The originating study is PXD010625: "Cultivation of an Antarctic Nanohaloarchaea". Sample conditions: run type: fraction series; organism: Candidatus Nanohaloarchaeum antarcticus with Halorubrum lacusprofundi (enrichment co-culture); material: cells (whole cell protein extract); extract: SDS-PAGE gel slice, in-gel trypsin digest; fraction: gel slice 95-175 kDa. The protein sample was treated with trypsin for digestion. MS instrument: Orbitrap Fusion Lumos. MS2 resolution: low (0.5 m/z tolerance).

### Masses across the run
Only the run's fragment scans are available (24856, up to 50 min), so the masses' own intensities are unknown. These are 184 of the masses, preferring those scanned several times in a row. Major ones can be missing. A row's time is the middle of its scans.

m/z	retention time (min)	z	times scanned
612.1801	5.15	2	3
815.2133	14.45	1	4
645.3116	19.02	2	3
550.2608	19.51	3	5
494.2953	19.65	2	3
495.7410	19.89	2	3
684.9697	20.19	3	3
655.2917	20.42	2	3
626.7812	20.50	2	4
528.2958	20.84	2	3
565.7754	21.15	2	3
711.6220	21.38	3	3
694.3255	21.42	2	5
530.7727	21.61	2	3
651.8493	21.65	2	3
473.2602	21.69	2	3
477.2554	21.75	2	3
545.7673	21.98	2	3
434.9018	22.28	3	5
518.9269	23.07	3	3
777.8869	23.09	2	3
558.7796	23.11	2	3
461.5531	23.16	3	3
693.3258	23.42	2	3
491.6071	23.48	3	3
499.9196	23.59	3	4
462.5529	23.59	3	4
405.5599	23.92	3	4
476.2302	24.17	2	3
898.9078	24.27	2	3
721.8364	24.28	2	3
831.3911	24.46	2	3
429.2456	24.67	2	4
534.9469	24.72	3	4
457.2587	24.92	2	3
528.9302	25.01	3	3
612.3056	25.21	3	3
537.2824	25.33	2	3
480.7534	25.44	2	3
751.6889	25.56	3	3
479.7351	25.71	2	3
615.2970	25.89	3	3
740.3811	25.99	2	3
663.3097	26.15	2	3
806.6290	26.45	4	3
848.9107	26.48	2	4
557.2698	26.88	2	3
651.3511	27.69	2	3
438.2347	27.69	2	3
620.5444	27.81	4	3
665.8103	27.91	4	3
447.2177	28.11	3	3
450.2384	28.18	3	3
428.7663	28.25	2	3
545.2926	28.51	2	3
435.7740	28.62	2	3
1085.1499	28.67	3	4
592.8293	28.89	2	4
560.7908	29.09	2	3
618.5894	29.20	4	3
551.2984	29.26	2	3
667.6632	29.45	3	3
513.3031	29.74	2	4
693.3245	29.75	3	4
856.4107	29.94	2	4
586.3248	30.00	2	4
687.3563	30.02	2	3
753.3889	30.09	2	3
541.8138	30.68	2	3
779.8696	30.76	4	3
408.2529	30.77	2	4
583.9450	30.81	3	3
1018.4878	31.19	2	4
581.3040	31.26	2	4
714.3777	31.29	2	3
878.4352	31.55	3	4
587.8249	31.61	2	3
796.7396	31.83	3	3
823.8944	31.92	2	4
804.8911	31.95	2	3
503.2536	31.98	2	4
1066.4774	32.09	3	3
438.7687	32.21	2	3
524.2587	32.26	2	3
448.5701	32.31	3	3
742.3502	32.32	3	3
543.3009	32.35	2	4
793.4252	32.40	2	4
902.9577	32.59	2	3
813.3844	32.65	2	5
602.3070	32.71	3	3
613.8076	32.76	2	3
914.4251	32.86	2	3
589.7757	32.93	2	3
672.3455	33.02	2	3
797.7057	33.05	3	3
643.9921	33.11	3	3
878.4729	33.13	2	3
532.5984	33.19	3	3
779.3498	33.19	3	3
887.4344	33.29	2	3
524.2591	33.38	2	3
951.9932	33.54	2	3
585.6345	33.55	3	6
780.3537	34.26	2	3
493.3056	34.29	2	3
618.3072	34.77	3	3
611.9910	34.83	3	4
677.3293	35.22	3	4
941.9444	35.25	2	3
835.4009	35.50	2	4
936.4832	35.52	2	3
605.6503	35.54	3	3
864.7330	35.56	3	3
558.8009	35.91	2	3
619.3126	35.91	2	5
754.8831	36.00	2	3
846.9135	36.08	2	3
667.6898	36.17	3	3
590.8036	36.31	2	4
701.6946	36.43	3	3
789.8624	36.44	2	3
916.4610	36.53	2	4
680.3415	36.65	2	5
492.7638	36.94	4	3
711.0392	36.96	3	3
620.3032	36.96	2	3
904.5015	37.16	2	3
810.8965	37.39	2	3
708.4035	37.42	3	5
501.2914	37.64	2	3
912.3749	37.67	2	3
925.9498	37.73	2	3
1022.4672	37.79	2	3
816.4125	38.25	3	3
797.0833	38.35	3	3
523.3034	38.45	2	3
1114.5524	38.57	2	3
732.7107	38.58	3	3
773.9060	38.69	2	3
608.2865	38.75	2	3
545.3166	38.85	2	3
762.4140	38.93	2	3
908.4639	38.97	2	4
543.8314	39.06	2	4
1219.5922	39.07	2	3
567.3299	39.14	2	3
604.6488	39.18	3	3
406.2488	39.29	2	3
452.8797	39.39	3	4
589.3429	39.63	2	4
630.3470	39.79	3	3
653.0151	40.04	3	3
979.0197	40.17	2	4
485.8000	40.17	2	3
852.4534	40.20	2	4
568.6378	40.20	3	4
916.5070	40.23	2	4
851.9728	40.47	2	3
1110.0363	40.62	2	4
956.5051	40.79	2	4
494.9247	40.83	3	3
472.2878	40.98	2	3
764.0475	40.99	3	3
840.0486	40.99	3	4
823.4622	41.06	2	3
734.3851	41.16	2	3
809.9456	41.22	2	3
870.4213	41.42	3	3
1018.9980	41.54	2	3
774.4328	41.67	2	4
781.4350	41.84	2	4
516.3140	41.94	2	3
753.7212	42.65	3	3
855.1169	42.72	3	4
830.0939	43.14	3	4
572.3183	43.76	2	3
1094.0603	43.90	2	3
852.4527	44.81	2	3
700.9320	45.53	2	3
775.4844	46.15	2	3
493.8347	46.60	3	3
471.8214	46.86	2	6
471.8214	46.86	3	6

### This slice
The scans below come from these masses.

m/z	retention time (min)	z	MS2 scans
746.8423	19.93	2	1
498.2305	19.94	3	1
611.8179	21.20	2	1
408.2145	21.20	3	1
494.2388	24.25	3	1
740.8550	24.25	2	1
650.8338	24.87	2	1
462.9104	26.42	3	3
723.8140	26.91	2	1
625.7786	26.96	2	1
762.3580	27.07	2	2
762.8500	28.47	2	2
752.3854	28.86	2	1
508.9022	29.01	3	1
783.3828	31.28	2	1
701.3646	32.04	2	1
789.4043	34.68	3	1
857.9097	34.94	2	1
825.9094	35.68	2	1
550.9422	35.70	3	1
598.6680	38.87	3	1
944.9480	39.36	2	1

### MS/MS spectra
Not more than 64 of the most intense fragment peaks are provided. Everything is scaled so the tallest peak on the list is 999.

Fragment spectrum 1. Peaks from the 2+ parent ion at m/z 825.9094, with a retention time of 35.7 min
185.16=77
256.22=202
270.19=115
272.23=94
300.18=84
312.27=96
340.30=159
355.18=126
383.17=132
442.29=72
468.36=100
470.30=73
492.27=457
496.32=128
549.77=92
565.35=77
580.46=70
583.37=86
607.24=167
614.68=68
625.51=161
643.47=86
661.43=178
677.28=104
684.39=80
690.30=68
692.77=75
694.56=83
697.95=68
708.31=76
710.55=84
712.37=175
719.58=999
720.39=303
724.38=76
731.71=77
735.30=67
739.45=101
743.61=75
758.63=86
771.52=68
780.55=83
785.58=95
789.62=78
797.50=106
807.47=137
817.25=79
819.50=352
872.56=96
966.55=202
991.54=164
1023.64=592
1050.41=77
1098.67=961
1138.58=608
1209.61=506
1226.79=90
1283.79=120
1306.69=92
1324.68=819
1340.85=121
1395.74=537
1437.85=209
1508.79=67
Rank 1: AALADADGFVLDGYPR
Confidence in the match: very strong, 99%
Peak annotations: y2 272.23, y4 492.27, y5 607.24, y7 819.50, y8 966.55, y9 1023.64, y10 1138.58, y11 1209.61, y12 1324.68, y13 1395.74, y14 1508.79, b3 256.22, b5 442.29, y12-H2O 1306.69, b6-NH3 496.32

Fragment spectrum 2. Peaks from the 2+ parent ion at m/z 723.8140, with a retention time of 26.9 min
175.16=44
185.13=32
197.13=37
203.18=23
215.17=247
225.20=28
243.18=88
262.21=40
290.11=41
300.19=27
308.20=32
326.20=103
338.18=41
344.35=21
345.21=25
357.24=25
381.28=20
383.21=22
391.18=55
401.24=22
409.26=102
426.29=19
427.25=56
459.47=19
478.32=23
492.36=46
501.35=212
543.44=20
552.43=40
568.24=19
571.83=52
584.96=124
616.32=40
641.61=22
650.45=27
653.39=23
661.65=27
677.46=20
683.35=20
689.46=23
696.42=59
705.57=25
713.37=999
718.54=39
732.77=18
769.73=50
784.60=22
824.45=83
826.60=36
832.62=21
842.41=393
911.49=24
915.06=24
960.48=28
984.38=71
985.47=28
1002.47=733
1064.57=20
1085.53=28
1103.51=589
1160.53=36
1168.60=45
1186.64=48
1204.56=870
Rank 1: EITTC(+57.02)EPDYYR
Confidence in the match: very strong, 99%
Peak annotations: y1 175.16, y2 338.18, y3 501.35, y4 616.32, y5 713.37, y5^2+ 357.24, y6 842.41, y7 1002.47, y8 1103.51, y8^2+ 552.43, y9 1204.56, b2 243.18, b3 344.35, y5-NH3 696.42, y6-H2O 824.45, y7-H2O 984.38, y8-H2O 1085.53, b2-H2O 225.20, b3-H2O 326.20, b4-H2O 427.25, a2 215.17

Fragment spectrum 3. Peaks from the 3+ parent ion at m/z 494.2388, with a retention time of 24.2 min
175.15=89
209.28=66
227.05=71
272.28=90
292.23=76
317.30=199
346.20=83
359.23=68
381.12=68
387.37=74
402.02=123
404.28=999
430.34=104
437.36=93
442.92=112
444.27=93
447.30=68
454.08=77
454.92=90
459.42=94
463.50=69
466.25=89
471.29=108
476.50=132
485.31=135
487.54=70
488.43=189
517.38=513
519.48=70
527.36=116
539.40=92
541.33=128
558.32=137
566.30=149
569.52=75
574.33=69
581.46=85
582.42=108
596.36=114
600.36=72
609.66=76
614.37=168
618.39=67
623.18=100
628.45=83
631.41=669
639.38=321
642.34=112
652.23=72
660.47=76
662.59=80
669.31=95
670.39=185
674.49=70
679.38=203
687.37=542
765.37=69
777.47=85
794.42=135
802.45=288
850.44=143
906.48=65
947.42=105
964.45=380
Rank 1: DKDAQEYNISAAR
Confidence in the match: very strong, 99%
Peak annotations: y1 175.15, y3 317.30, y4 404.28, y5 517.38, y6 631.41, y7 794.42, b3 359.23, b4 430.34, b5 558.32, b6 687.37, b7 850.44, b8 964.45, b9^2+ 539.40, b11^2+ 618.39, y6-NH3 614.37, y7-NH3 777.47, y8-NH3 906.48, y12-H2O^2+ 674.49, b5-NH3 541.33, b6-H2O 669.31, precursor-H2O^3+ 488.43

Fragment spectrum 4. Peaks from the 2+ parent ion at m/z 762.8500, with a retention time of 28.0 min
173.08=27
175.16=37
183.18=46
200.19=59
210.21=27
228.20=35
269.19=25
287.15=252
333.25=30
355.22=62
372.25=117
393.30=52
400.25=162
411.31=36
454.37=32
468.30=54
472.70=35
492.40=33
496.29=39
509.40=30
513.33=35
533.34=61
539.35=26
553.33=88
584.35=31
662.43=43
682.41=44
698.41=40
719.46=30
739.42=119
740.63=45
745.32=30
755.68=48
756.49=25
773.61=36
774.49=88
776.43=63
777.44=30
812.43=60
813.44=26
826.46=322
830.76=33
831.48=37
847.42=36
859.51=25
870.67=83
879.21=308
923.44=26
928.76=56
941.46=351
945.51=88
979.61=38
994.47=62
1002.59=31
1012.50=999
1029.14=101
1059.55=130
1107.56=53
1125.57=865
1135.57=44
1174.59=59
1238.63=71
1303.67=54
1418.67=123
Rank 1: N(+0.98)GNIIADSGEGYASR
Confidence in the match: very strong, 98%
Peak annotations: y1 175.16, y3 333.25, y5 553.33, y7 739.42, y8 826.46, y9 941.46, y10 1012.50, y11 1125.57, y12 1238.63, b2 173.08, b3 287.15, b4 400.25, b5 513.33, b6 584.35, y9-H2O 923.44, y10-H2O 994.47, y11-H2O 1107.56, b3-H2O 269.19, b12-H2O 1174.59, a4 372.25

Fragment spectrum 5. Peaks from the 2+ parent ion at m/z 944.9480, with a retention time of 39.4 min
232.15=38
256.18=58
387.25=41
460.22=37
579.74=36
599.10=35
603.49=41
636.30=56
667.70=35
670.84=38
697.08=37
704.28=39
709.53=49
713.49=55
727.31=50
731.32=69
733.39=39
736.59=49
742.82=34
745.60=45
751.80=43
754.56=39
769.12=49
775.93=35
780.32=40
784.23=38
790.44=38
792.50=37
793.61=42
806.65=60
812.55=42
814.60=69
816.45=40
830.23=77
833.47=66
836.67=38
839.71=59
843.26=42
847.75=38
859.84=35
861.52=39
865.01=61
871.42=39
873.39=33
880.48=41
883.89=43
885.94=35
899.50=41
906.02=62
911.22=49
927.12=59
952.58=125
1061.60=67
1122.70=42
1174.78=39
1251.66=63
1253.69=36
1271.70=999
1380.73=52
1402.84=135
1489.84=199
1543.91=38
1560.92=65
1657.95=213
Rank 1: AC(+57.02)PASMPIDLTEIEWR
Confidence in the match: very strong, 98%
Peak annotations: y4 603.49, y6 833.47, y8 1061.60, y9 1174.78, y10 1271.70, y11 1402.84, y12 1489.84, y12^2+ 745.60, y13 1560.92, y14 1657.95, b2 232.15, y6-NH3 816.45, y10-H2O 1253.69, y13-NH3 1543.91

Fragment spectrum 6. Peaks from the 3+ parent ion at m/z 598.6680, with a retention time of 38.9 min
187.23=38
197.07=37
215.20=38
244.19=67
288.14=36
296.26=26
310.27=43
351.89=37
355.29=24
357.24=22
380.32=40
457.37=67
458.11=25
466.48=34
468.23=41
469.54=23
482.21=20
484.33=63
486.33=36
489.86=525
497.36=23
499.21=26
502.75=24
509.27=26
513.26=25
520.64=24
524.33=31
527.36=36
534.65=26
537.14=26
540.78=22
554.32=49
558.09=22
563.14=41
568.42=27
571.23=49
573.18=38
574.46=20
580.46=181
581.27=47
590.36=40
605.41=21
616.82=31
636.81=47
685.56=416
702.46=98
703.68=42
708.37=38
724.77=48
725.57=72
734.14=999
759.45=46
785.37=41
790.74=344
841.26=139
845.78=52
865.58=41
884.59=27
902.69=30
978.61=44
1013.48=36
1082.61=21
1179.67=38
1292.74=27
Rank 1: LTLPPLWVDADRELR
Confidence in the match: very strong, 99%
Peak annotations: y2 288.14, y6 759.45, y9^2+ 580.46, y10^2+ 636.81, y11^2+ 685.56, y12^2+ 734.14, y12^3+ 489.86, y13^2+ 790.74, y14^2+ 841.26, b2 215.20, b3-H2O 310.27, a2 187.23

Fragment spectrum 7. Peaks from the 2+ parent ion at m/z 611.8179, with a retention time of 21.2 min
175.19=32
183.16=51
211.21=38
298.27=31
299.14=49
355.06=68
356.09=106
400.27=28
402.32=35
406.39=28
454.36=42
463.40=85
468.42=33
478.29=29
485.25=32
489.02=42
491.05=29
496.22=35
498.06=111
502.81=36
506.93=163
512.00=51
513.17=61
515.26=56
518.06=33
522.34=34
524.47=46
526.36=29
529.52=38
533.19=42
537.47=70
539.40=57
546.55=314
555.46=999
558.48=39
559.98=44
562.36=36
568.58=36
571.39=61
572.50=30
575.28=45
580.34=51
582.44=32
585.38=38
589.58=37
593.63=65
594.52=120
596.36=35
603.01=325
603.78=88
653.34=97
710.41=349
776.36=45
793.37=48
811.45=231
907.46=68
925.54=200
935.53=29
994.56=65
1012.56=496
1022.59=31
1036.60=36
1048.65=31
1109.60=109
Rank 1: IPSNTGGGHNLR
Confidence in the match: very strong, 99%
Peak annotations: y1 175.19, y3 402.32, y4 539.40, y5 596.36, y6 653.34, y7 710.41, y7^2+ 356.09, y8 811.45, y9 925.54, y9^2+ 463.40, y10 1012.56, y10^2+ 506.93, y11 1109.60, y11^2+ 555.46, b2 211.21, b3 298.27, b10 935.53, b11 1048.65, y4-NH3 522.34, y10-H2O 994.56, y10-H2O^2+ 498.06, y11-H2O^2+ 546.55, b5-NH3 496.22, a2 183.16, a5 485.25, precursor-H2O^2+ 603.01

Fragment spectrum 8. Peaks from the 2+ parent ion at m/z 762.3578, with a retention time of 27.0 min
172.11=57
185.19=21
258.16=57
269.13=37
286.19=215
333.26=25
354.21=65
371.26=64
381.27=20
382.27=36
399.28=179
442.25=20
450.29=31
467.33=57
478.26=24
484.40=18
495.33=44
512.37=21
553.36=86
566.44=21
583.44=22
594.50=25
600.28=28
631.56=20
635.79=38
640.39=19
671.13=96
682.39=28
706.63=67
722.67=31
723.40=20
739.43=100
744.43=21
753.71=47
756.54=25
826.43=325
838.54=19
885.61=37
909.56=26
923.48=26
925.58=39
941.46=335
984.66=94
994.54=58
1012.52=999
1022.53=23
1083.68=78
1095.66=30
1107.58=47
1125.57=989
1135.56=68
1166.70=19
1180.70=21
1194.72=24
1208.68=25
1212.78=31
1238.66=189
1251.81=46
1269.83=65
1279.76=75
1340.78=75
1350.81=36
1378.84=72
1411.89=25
Compared with scan 4, the neutral mass is about 0.98 Da lighter. The peaks in common include that scan's y3, y5, y7, y8, y9, y10, y11 and y12.
Rank 1: NGNIIADSGEGYASR
Confidence in the match: very strong, 99%
Peak annotations: y3 333.26, y5 553.36, y6 682.39, y7 739.43, y8 826.43, y9 941.46, y10 1012.52, y11 1125.57, y12 1238.66, b2 172.11, b3 286.19, b4 399.28, b5 512.37, b6 583.44, y4-H2O 478.26, y9-H2O 923.48, y10-H2O 994.54, y11-H2O 1107.58, b3-NH3 269.13, b4-H2O 381.27, b4-NH3 382.27, b5-NH3 495.33, b6-NH3 566.44, a3 258.16, a4 371.26, a5 484.40

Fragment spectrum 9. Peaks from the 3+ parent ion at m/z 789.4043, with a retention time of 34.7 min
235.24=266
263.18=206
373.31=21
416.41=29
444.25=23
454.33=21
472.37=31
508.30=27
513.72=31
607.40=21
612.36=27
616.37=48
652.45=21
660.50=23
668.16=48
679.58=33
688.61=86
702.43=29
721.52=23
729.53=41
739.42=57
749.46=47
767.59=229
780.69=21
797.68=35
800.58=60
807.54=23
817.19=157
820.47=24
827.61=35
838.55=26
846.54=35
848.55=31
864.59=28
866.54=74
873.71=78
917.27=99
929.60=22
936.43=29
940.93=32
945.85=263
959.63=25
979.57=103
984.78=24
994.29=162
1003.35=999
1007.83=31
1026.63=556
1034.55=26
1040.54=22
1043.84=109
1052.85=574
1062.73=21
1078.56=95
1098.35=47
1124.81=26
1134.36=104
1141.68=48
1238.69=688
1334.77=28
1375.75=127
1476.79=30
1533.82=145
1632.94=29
Rank 1: VYVN(+0.98)GSLVGTHPDPEALAEQIR
Confidence in the match: strong, 90%
Peak annotations: y3 416.41, y5 616.37, y6 729.53, y7 800.58, y8 929.60, y9 1026.63, y10 1141.68, y11 1238.69, y12 1375.75, y12^2+ 688.61, y13 1476.79, y14 1533.82, y14^2+ 767.59, y15 1632.94, y15^2+ 817.19, y16^2+ 873.71, y17^2+ 917.27, y18^2+ 945.85, y19^2+ 1003.35, y20^2+ 1052.85, y21^2+ 1134.36, b2 263.18, y16-H2O^2+ 864.59, y19-H2O^2+ 994.29, y20-H2O^2+ 1043.84, a2 235.24

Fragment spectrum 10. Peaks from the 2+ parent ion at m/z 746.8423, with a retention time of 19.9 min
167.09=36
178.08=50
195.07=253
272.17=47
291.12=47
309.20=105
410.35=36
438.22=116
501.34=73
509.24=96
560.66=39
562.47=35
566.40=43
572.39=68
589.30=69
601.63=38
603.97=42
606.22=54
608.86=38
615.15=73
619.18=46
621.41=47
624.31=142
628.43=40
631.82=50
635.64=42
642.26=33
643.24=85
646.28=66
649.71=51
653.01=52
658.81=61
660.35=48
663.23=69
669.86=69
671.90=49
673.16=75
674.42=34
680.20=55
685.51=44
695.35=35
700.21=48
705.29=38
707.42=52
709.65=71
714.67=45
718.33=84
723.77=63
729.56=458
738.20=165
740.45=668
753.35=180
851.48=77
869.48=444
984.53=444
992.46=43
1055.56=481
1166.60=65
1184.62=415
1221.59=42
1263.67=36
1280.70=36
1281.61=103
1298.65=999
Rank 1: GHNEADEPAATQPR
Confidence in the match: very strong, 99%
Peak annotations: y2 272.17, y4 501.34, y5 572.39, y6 643.24, y7 740.45, y8 869.48, y9 984.53, y10 1055.56, y11 1184.62, y12 1298.65, y13^2+ 718.33, b2 195.07, b3 309.20, b4 438.22, b5 509.24, b6 624.31, b7 753.35, b10 992.46, b12 1221.59, y8-H2O 851.48, y11-H2O 1166.60, y12-H2O 1280.70, y12-NH3 1281.61, b3-H2O 291.12, b6-H2O 606.22, a2 167.09, a4 410.35, precursor-H2O^2+ 738.20

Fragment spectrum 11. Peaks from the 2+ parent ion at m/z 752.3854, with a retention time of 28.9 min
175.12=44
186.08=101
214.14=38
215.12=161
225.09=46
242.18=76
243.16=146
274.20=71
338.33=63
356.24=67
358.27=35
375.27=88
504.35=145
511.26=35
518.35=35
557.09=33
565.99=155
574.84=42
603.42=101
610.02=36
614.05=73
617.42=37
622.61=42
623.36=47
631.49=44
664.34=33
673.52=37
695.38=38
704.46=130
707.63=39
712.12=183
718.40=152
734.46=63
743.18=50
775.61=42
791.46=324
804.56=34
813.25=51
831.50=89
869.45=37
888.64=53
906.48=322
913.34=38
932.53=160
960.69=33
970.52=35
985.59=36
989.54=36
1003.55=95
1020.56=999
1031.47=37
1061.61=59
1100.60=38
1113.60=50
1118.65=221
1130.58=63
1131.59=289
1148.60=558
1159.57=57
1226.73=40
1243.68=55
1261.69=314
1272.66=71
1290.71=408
Rank 1: EILQNDSTVESIR
Confidence in the match: very strong, 99%
Peak annotations: y1 175.12, y3 375.27, y4 504.35, y5 603.42, y6 704.46, y7 791.46, y8 906.48, y9 1020.56, y10 1148.60, y10^2+ 574.84, y11 1261.69, y11^2+ 631.49, b2 243.16, b3 356.24, y3-NH3 358.27, y9-NH3 1003.55, y10-H2O 1130.58, y10-NH3 1131.59, y10-H2O^2+ 565.99, y11-H2O 1243.68, b2-H2O 225.09, b3-H2O 338.33, b6-H2O 695.38, a2 215.12

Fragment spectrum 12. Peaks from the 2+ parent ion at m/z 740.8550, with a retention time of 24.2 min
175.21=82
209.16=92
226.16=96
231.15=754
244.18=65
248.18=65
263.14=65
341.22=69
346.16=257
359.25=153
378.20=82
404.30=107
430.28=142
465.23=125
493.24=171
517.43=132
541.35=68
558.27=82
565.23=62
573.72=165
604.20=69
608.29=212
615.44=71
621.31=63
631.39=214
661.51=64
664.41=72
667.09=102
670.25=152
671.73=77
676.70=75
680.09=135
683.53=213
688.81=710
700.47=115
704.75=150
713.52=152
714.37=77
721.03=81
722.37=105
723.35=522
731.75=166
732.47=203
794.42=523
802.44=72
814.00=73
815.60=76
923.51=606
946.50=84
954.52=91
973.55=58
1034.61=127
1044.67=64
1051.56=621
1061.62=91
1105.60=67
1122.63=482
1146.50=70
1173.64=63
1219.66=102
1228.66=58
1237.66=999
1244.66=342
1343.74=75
Same neutral mass as scan 3, at another charge and at about the same time. Recurring here: that scan's b3, b4, b5, y1, y4, y5, y6 and y7.
Rank 1: DKDAQEYNISAAR
Confidence in the match: very strong, 99%
Peak annotations: y1 175.21, y4 404.30, y5 517.43, y6 631.39, y7 794.42, y8 923.51, y9 1051.56, y10 1122.63, y11 1237.66, y12^2+ 683.53, b2 244.18, b3 359.25, b4 430.28, b5 558.27, y9-NH3 1034.61, y10-NH3 1105.60, y11-H2O 1219.66, b2-H2O 226.16, b3-H2O 341.22, b5-NH3 541.35, b6-NH3 670.25, b8-H2O 946.50, b10-H2O 1146.50, precursor-H2O^2+ 731.75

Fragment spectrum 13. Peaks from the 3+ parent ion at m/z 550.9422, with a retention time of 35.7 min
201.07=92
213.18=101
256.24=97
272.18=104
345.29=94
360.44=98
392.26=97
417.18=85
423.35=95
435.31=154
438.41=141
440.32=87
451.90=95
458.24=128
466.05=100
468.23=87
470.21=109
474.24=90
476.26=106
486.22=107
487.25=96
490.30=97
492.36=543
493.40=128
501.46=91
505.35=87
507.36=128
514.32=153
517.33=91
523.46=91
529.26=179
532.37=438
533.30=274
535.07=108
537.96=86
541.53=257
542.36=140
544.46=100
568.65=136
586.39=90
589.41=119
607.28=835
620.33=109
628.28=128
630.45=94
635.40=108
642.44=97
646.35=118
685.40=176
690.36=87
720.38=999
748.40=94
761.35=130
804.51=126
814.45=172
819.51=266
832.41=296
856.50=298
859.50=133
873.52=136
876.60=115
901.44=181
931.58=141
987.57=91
Same neutral mass as scan 1, in a different charge state and at about the same time. Shared peaks include that scan's b3, y2, y4, y5 and y7.
Rank 1: AALADADGFVLDGYPR
Confidence in the match: very strong, 99%
Peak annotations: y2 272.18, y3 435.31, y4 492.36, y5 607.28, y6 720.38, y7 819.51, b3 256.24, b7 628.28, b8 685.40, b9 832.41, b10 931.58, b14^2+ 690.36, b9-H2O 814.45, y4 M+1 493.40

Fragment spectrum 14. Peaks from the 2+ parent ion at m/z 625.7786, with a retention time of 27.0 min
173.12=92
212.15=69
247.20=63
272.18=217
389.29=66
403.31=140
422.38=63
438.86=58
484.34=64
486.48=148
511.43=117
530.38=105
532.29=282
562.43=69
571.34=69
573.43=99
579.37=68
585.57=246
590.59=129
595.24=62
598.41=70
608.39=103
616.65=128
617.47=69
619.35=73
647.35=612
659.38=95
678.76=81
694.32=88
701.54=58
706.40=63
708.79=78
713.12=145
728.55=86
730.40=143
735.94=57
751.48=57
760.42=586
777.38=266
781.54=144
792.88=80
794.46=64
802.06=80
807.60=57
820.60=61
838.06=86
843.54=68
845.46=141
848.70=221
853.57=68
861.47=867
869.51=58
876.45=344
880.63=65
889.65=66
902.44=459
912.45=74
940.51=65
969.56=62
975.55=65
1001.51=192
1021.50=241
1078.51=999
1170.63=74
Rank 1: ATGC(+57.02)TLDEMPR
Confidence in the match: very strong, 99%
Peak annotations: y2 272.18, y3 403.31, y4 532.29, y5 647.35, y6 760.42, y7 861.47, y8 1021.50, y8^2+ 511.43, y9 1078.51, y10^2+ 590.59, b2 173.12, y7-H2O 843.54, b3-H2O 212.15, precursor-H2O^2+ 616.65

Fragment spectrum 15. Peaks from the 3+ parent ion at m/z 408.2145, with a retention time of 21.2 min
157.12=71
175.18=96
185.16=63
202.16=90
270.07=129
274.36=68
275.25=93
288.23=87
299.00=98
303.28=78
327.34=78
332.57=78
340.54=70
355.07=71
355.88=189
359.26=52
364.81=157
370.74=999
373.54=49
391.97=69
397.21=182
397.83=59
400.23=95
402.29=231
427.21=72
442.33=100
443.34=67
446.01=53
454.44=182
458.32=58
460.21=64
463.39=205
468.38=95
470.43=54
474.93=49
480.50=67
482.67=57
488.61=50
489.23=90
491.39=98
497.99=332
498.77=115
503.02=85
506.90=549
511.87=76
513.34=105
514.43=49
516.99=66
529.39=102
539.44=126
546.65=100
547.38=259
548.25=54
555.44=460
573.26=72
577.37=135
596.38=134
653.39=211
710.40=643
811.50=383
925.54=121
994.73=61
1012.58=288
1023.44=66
Same neutral mass as scan 7, at another charge and at about the same time. Shared peaks include that scan's y7, y7^2+, y8, y9, y9^2+, y10, y10^2+ and y11^2+.
Rank 1: IPSNTGGGHNLR
Confidence in the match: very strong, 99%
Peak annotations: y1 175.18, y2 288.23, y3 402.29, y4 539.44, y5 596.38, y5^2+ 299.00, y6 653.39, y6^2+ 327.34, y7 710.40, y7^2+ 355.88, y8 811.50, y9 925.54, y9^2+ 463.39, y10 1012.58, y10^2+ 506.90, y11^2+ 555.44, y11^3+ 370.74, b5 513.34, b10^2+ 468.38, y1-H2O 157.12, y9-H2O^2+ 454.44, y10-H2O^2+ 497.99, b5 M+1 514.43

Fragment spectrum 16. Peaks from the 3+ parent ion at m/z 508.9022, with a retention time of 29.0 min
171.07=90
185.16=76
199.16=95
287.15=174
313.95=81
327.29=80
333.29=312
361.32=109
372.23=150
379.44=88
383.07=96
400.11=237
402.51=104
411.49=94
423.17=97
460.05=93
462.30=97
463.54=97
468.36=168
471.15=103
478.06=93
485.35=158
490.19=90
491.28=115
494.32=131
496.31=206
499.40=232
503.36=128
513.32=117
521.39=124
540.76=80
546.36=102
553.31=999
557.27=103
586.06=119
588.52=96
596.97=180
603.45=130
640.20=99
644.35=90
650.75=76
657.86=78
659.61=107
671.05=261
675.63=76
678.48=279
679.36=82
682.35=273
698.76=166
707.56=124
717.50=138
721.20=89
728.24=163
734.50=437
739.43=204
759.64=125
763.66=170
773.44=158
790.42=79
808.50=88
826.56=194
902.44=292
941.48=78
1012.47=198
Same neutral mass as scan 4, in a different charge state. The peaks in common include scan 4's b3, b5, y3, y5, y7, y9 and y10.
Rank 1: N(+0.98)GNIIADSGEGYASR
Confidence in the match: moderate, 70%
Runners-up: NGN(+0.98)IIADSGEGYASR - very weak, 25%
The doubt is over which residue is modified.
Peak annotations (top candidate): y3 333.29, y4 496.31, y5 553.31, y6 682.35, y7 739.43, y9 941.48, y9^2+ 471.15, y10 1012.47, b3 287.15, b5 513.32, b12^2+ 596.97, a4 372.23, a5 485.35

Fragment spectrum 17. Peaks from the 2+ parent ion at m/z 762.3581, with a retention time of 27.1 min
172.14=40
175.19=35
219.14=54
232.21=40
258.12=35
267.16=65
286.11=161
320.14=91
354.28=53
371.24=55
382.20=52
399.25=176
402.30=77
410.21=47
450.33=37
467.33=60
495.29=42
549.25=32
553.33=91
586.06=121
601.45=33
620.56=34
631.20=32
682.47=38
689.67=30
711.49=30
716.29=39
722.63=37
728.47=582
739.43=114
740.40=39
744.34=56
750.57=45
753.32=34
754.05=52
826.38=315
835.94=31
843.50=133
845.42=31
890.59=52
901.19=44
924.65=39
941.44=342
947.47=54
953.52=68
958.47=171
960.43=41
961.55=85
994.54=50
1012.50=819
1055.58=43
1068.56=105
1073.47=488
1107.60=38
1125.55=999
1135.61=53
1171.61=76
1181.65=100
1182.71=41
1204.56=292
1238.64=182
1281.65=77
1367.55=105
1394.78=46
Same precursor as scan 8 and at about the same time. Recurring here: scan 8's y5, y6, y7, y8, y9, y10, y11 and y12.
Rank 1: NGNIIADSGEGYASR
Confidence in the match: very strong, 99%
Peak annotations: y1 175.19, y5 553.33, y6 682.47, y7 739.43, y8 826.38, y9 941.44, y10 1012.50, y11 1125.55, y12 1238.64, b2 172.14, b3 286.11, b4 399.25, y10-H2O 994.54, y11-H2O 1107.60, b4-NH3 382.20, b5-NH3 495.29, b10-H2O 953.52, a3 258.12, a4 371.24, y7 M+1 740.40

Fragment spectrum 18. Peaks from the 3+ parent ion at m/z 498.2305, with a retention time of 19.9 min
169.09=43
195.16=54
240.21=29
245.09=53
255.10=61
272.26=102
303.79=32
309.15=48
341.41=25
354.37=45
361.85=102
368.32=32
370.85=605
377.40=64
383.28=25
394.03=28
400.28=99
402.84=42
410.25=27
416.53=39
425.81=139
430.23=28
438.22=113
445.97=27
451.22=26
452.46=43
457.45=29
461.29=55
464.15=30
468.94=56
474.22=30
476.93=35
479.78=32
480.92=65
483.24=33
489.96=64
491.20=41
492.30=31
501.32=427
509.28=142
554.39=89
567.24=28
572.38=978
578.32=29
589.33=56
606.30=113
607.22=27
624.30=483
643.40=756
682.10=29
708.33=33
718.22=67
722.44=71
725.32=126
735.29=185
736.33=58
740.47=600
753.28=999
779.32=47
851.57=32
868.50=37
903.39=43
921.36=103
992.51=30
The same neutral mass as scan 10, at another charge and at about the same time. The peaks in common include scan 10's b6, b7, b10, y2, y4, y5, y6 and y7.
Rank 1: GHNEADEPAATQPR
Confidence in the match: very strong, 99%
Peak annotations: y2 272.26, y3 400.28, y4 501.32, y5 572.38, y6 643.40, y7 740.47, y7^2+ 370.85, b2 195.16, b3 309.15, b4 438.22, b5 509.28, b6 624.30, b7 753.28, b8^2+ 425.81, b9 921.36, b9^2+ 461.29, b10 992.51, y3-NH3 383.28, y5-H2O 554.39, y7-H2O 722.44, y7-H2O^2+ 361.85, b6-H2O 606.30, b7-H2O 735.29, b9-H2O 903.39, a7 725.32

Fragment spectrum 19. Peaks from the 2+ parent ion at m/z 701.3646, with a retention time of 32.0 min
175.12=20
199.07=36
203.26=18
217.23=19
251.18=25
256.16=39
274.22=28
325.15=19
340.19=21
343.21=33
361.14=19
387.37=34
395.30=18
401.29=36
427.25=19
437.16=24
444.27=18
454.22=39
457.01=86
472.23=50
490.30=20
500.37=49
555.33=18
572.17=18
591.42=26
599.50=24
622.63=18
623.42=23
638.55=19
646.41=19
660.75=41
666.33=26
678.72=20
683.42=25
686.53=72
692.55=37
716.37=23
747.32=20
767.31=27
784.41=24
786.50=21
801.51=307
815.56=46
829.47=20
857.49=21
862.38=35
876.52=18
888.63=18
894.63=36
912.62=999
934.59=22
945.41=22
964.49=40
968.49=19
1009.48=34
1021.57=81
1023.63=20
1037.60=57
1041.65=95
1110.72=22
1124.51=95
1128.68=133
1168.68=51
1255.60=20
Rank 1: GSESEPESVLLVR
Confidence in the match: very strong, 99%
Peak annotations: y1 175.12, y3 387.37, y4 500.37, y5 599.50, y6 686.53, y7 815.56, y8 912.62, y8^2+ 457.01, y9 1041.65, y10 1128.68, b5 490.30, b7 716.37, y8-H2O 894.63, y9-H2O 1023.63, b3-H2O 256.16, b4-H2O 343.21, b5-H2O 472.23, precursor-H2O^2+ 692.55

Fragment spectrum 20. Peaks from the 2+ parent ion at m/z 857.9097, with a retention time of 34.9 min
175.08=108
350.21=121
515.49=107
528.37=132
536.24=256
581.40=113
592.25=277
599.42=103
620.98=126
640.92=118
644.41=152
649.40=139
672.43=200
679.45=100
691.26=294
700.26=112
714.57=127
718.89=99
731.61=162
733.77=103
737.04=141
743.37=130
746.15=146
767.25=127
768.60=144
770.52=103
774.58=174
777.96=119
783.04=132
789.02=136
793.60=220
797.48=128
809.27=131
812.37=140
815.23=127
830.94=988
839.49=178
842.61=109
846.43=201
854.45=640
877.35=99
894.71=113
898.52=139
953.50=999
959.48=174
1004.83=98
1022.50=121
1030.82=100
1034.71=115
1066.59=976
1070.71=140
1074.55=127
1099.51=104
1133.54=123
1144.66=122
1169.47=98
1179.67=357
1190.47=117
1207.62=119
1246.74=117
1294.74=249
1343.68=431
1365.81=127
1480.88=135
Rank 1: FSDADIIVYIGC(+57.02)GER
Confidence in the match: very strong, 99%
Peak annotations: y1 175.08, y6 691.26, y7 854.45, y8 953.50, y9 1066.59, y10 1179.67, y11 1294.74, y12 1365.81, y13 1480.88, b3 350.21, b5 536.24, b6 649.40

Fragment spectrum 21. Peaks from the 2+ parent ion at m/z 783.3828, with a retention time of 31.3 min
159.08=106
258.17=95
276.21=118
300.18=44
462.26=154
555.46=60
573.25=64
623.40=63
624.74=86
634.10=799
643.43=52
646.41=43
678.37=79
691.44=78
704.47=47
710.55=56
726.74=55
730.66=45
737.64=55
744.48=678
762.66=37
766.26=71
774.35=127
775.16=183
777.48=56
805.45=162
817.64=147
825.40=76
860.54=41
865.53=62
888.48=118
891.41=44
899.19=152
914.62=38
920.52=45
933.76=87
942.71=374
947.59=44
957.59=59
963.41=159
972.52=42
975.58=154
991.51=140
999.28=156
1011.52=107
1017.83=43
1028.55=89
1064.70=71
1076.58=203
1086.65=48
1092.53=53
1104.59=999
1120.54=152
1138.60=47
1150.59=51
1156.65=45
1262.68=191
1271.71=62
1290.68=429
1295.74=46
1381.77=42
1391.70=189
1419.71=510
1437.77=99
Rank 1: LADVRGEFSEWEK
Confidence in the match: very strong, 99%
Peak annotations: y2 276.21, y3 462.26, y5 678.37, y6 825.40, y8 1011.52, y10^2+ 634.10, y11 1381.77, y11^2+ 691.44, b3 300.18, b5 555.46, b8 888.48, b9 975.58, b10 1104.59, b11 1290.68, b12 1419.71, y2-H2O 258.17, y4-H2O 573.25, y9-NH3 1150.59, b9-H2O 957.59, b10-H2O 1086.65, a8 860.54, a9 947.59, a10 1076.58, a11 1262.68, a12 1391.70, precursor-H2O^2+ 774.35, imm(W) 159.08

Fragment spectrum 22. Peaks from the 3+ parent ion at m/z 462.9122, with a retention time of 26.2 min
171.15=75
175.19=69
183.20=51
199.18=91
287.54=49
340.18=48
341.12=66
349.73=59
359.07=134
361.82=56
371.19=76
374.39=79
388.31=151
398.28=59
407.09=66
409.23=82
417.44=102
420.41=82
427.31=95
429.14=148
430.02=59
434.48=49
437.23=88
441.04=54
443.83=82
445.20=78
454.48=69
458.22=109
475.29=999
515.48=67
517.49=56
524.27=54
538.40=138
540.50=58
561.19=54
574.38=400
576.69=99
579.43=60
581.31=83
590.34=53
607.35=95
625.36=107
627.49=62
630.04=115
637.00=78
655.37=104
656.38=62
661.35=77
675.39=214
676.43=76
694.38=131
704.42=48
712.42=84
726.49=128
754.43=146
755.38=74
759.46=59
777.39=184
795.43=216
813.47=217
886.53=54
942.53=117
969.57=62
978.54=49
Rank 1: TPPIESSTVSNVR
Confidence in the match: very strong, 99%
Peak annotations: y1 175.19, y3 388.31, y4 475.29, y5 574.38, y6 675.39, y9 978.54, b2 199.18, b4 409.23, b5 538.40, b6 625.36, b7 712.42, b8 813.47, y4-NH3 458.22, b7-H2O 694.38, b8-H2O 795.43, b8-H2O^2+ 398.28, a2 171.15, y6 M+1 676.43

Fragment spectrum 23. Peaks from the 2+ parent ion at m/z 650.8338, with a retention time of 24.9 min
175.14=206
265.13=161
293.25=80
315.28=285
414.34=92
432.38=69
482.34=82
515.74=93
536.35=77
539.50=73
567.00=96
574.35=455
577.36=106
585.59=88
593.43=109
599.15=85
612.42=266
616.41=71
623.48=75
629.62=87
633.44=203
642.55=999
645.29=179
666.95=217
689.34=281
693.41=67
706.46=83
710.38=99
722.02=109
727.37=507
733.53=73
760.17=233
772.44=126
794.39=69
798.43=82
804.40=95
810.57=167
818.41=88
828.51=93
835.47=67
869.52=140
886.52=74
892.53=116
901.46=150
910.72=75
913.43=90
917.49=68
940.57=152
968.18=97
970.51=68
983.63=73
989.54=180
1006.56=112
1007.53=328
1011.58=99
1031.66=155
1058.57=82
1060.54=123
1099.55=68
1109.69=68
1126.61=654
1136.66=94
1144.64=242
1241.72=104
Rank 1: RINIDDAAAADR
Confidence in the match: very strong, 99%
Peak annotations: y1 175.14, y4 432.38, y6 574.35, y7 689.34, y8 804.40, y9 917.49, y10 1031.66, y11 1144.64, b5 612.42, b6 727.37, b7 798.43, b8 869.52, b9 940.57, b10 1011.58, b11 1126.61, y4-H2O 414.34, b6-NH3 710.38, b11-NH3 1109.69, a10 983.63

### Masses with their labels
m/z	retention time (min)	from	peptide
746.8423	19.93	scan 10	GHNEADEPAATQPR
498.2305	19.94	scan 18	GHNEADEPAATQPR
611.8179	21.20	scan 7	IPSNTGGGHNLR
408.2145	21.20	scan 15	IPSNTGGGHNLR
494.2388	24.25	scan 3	DKDAQEYNISAAR
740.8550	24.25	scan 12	DKDAQEYNISAAR
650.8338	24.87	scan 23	RINIDDAAAADR
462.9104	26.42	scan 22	TPPIESSTVSNVR
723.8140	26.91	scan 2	EITTC(+57.02)EPDYYR
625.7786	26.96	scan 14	ATGC(+57.02)TLDEMPR
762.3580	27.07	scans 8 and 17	NGNIIADSGEGYASR
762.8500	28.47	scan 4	N(+0.98)GNIIADSGEGYASR
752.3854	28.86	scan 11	EILQNDSTVESIR
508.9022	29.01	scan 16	N(+0.98)GNIIADSGEGYASR (site uncertain)
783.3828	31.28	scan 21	LADVRGEFSEWEK
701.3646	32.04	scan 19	GSESEPESVLLVR
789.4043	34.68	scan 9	VYVN(+0.98)GSLVGTHPDPEALAEQIR
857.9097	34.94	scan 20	FSDADIIVYIGC(+57.02)GER
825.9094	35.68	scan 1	AALADADGFVLDGYPR
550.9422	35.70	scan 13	AALADADGFVLDGYPR
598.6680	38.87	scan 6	LTLPPLWVDADRELR
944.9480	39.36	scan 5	AC(+57.02)PASMPIDLTEIEWR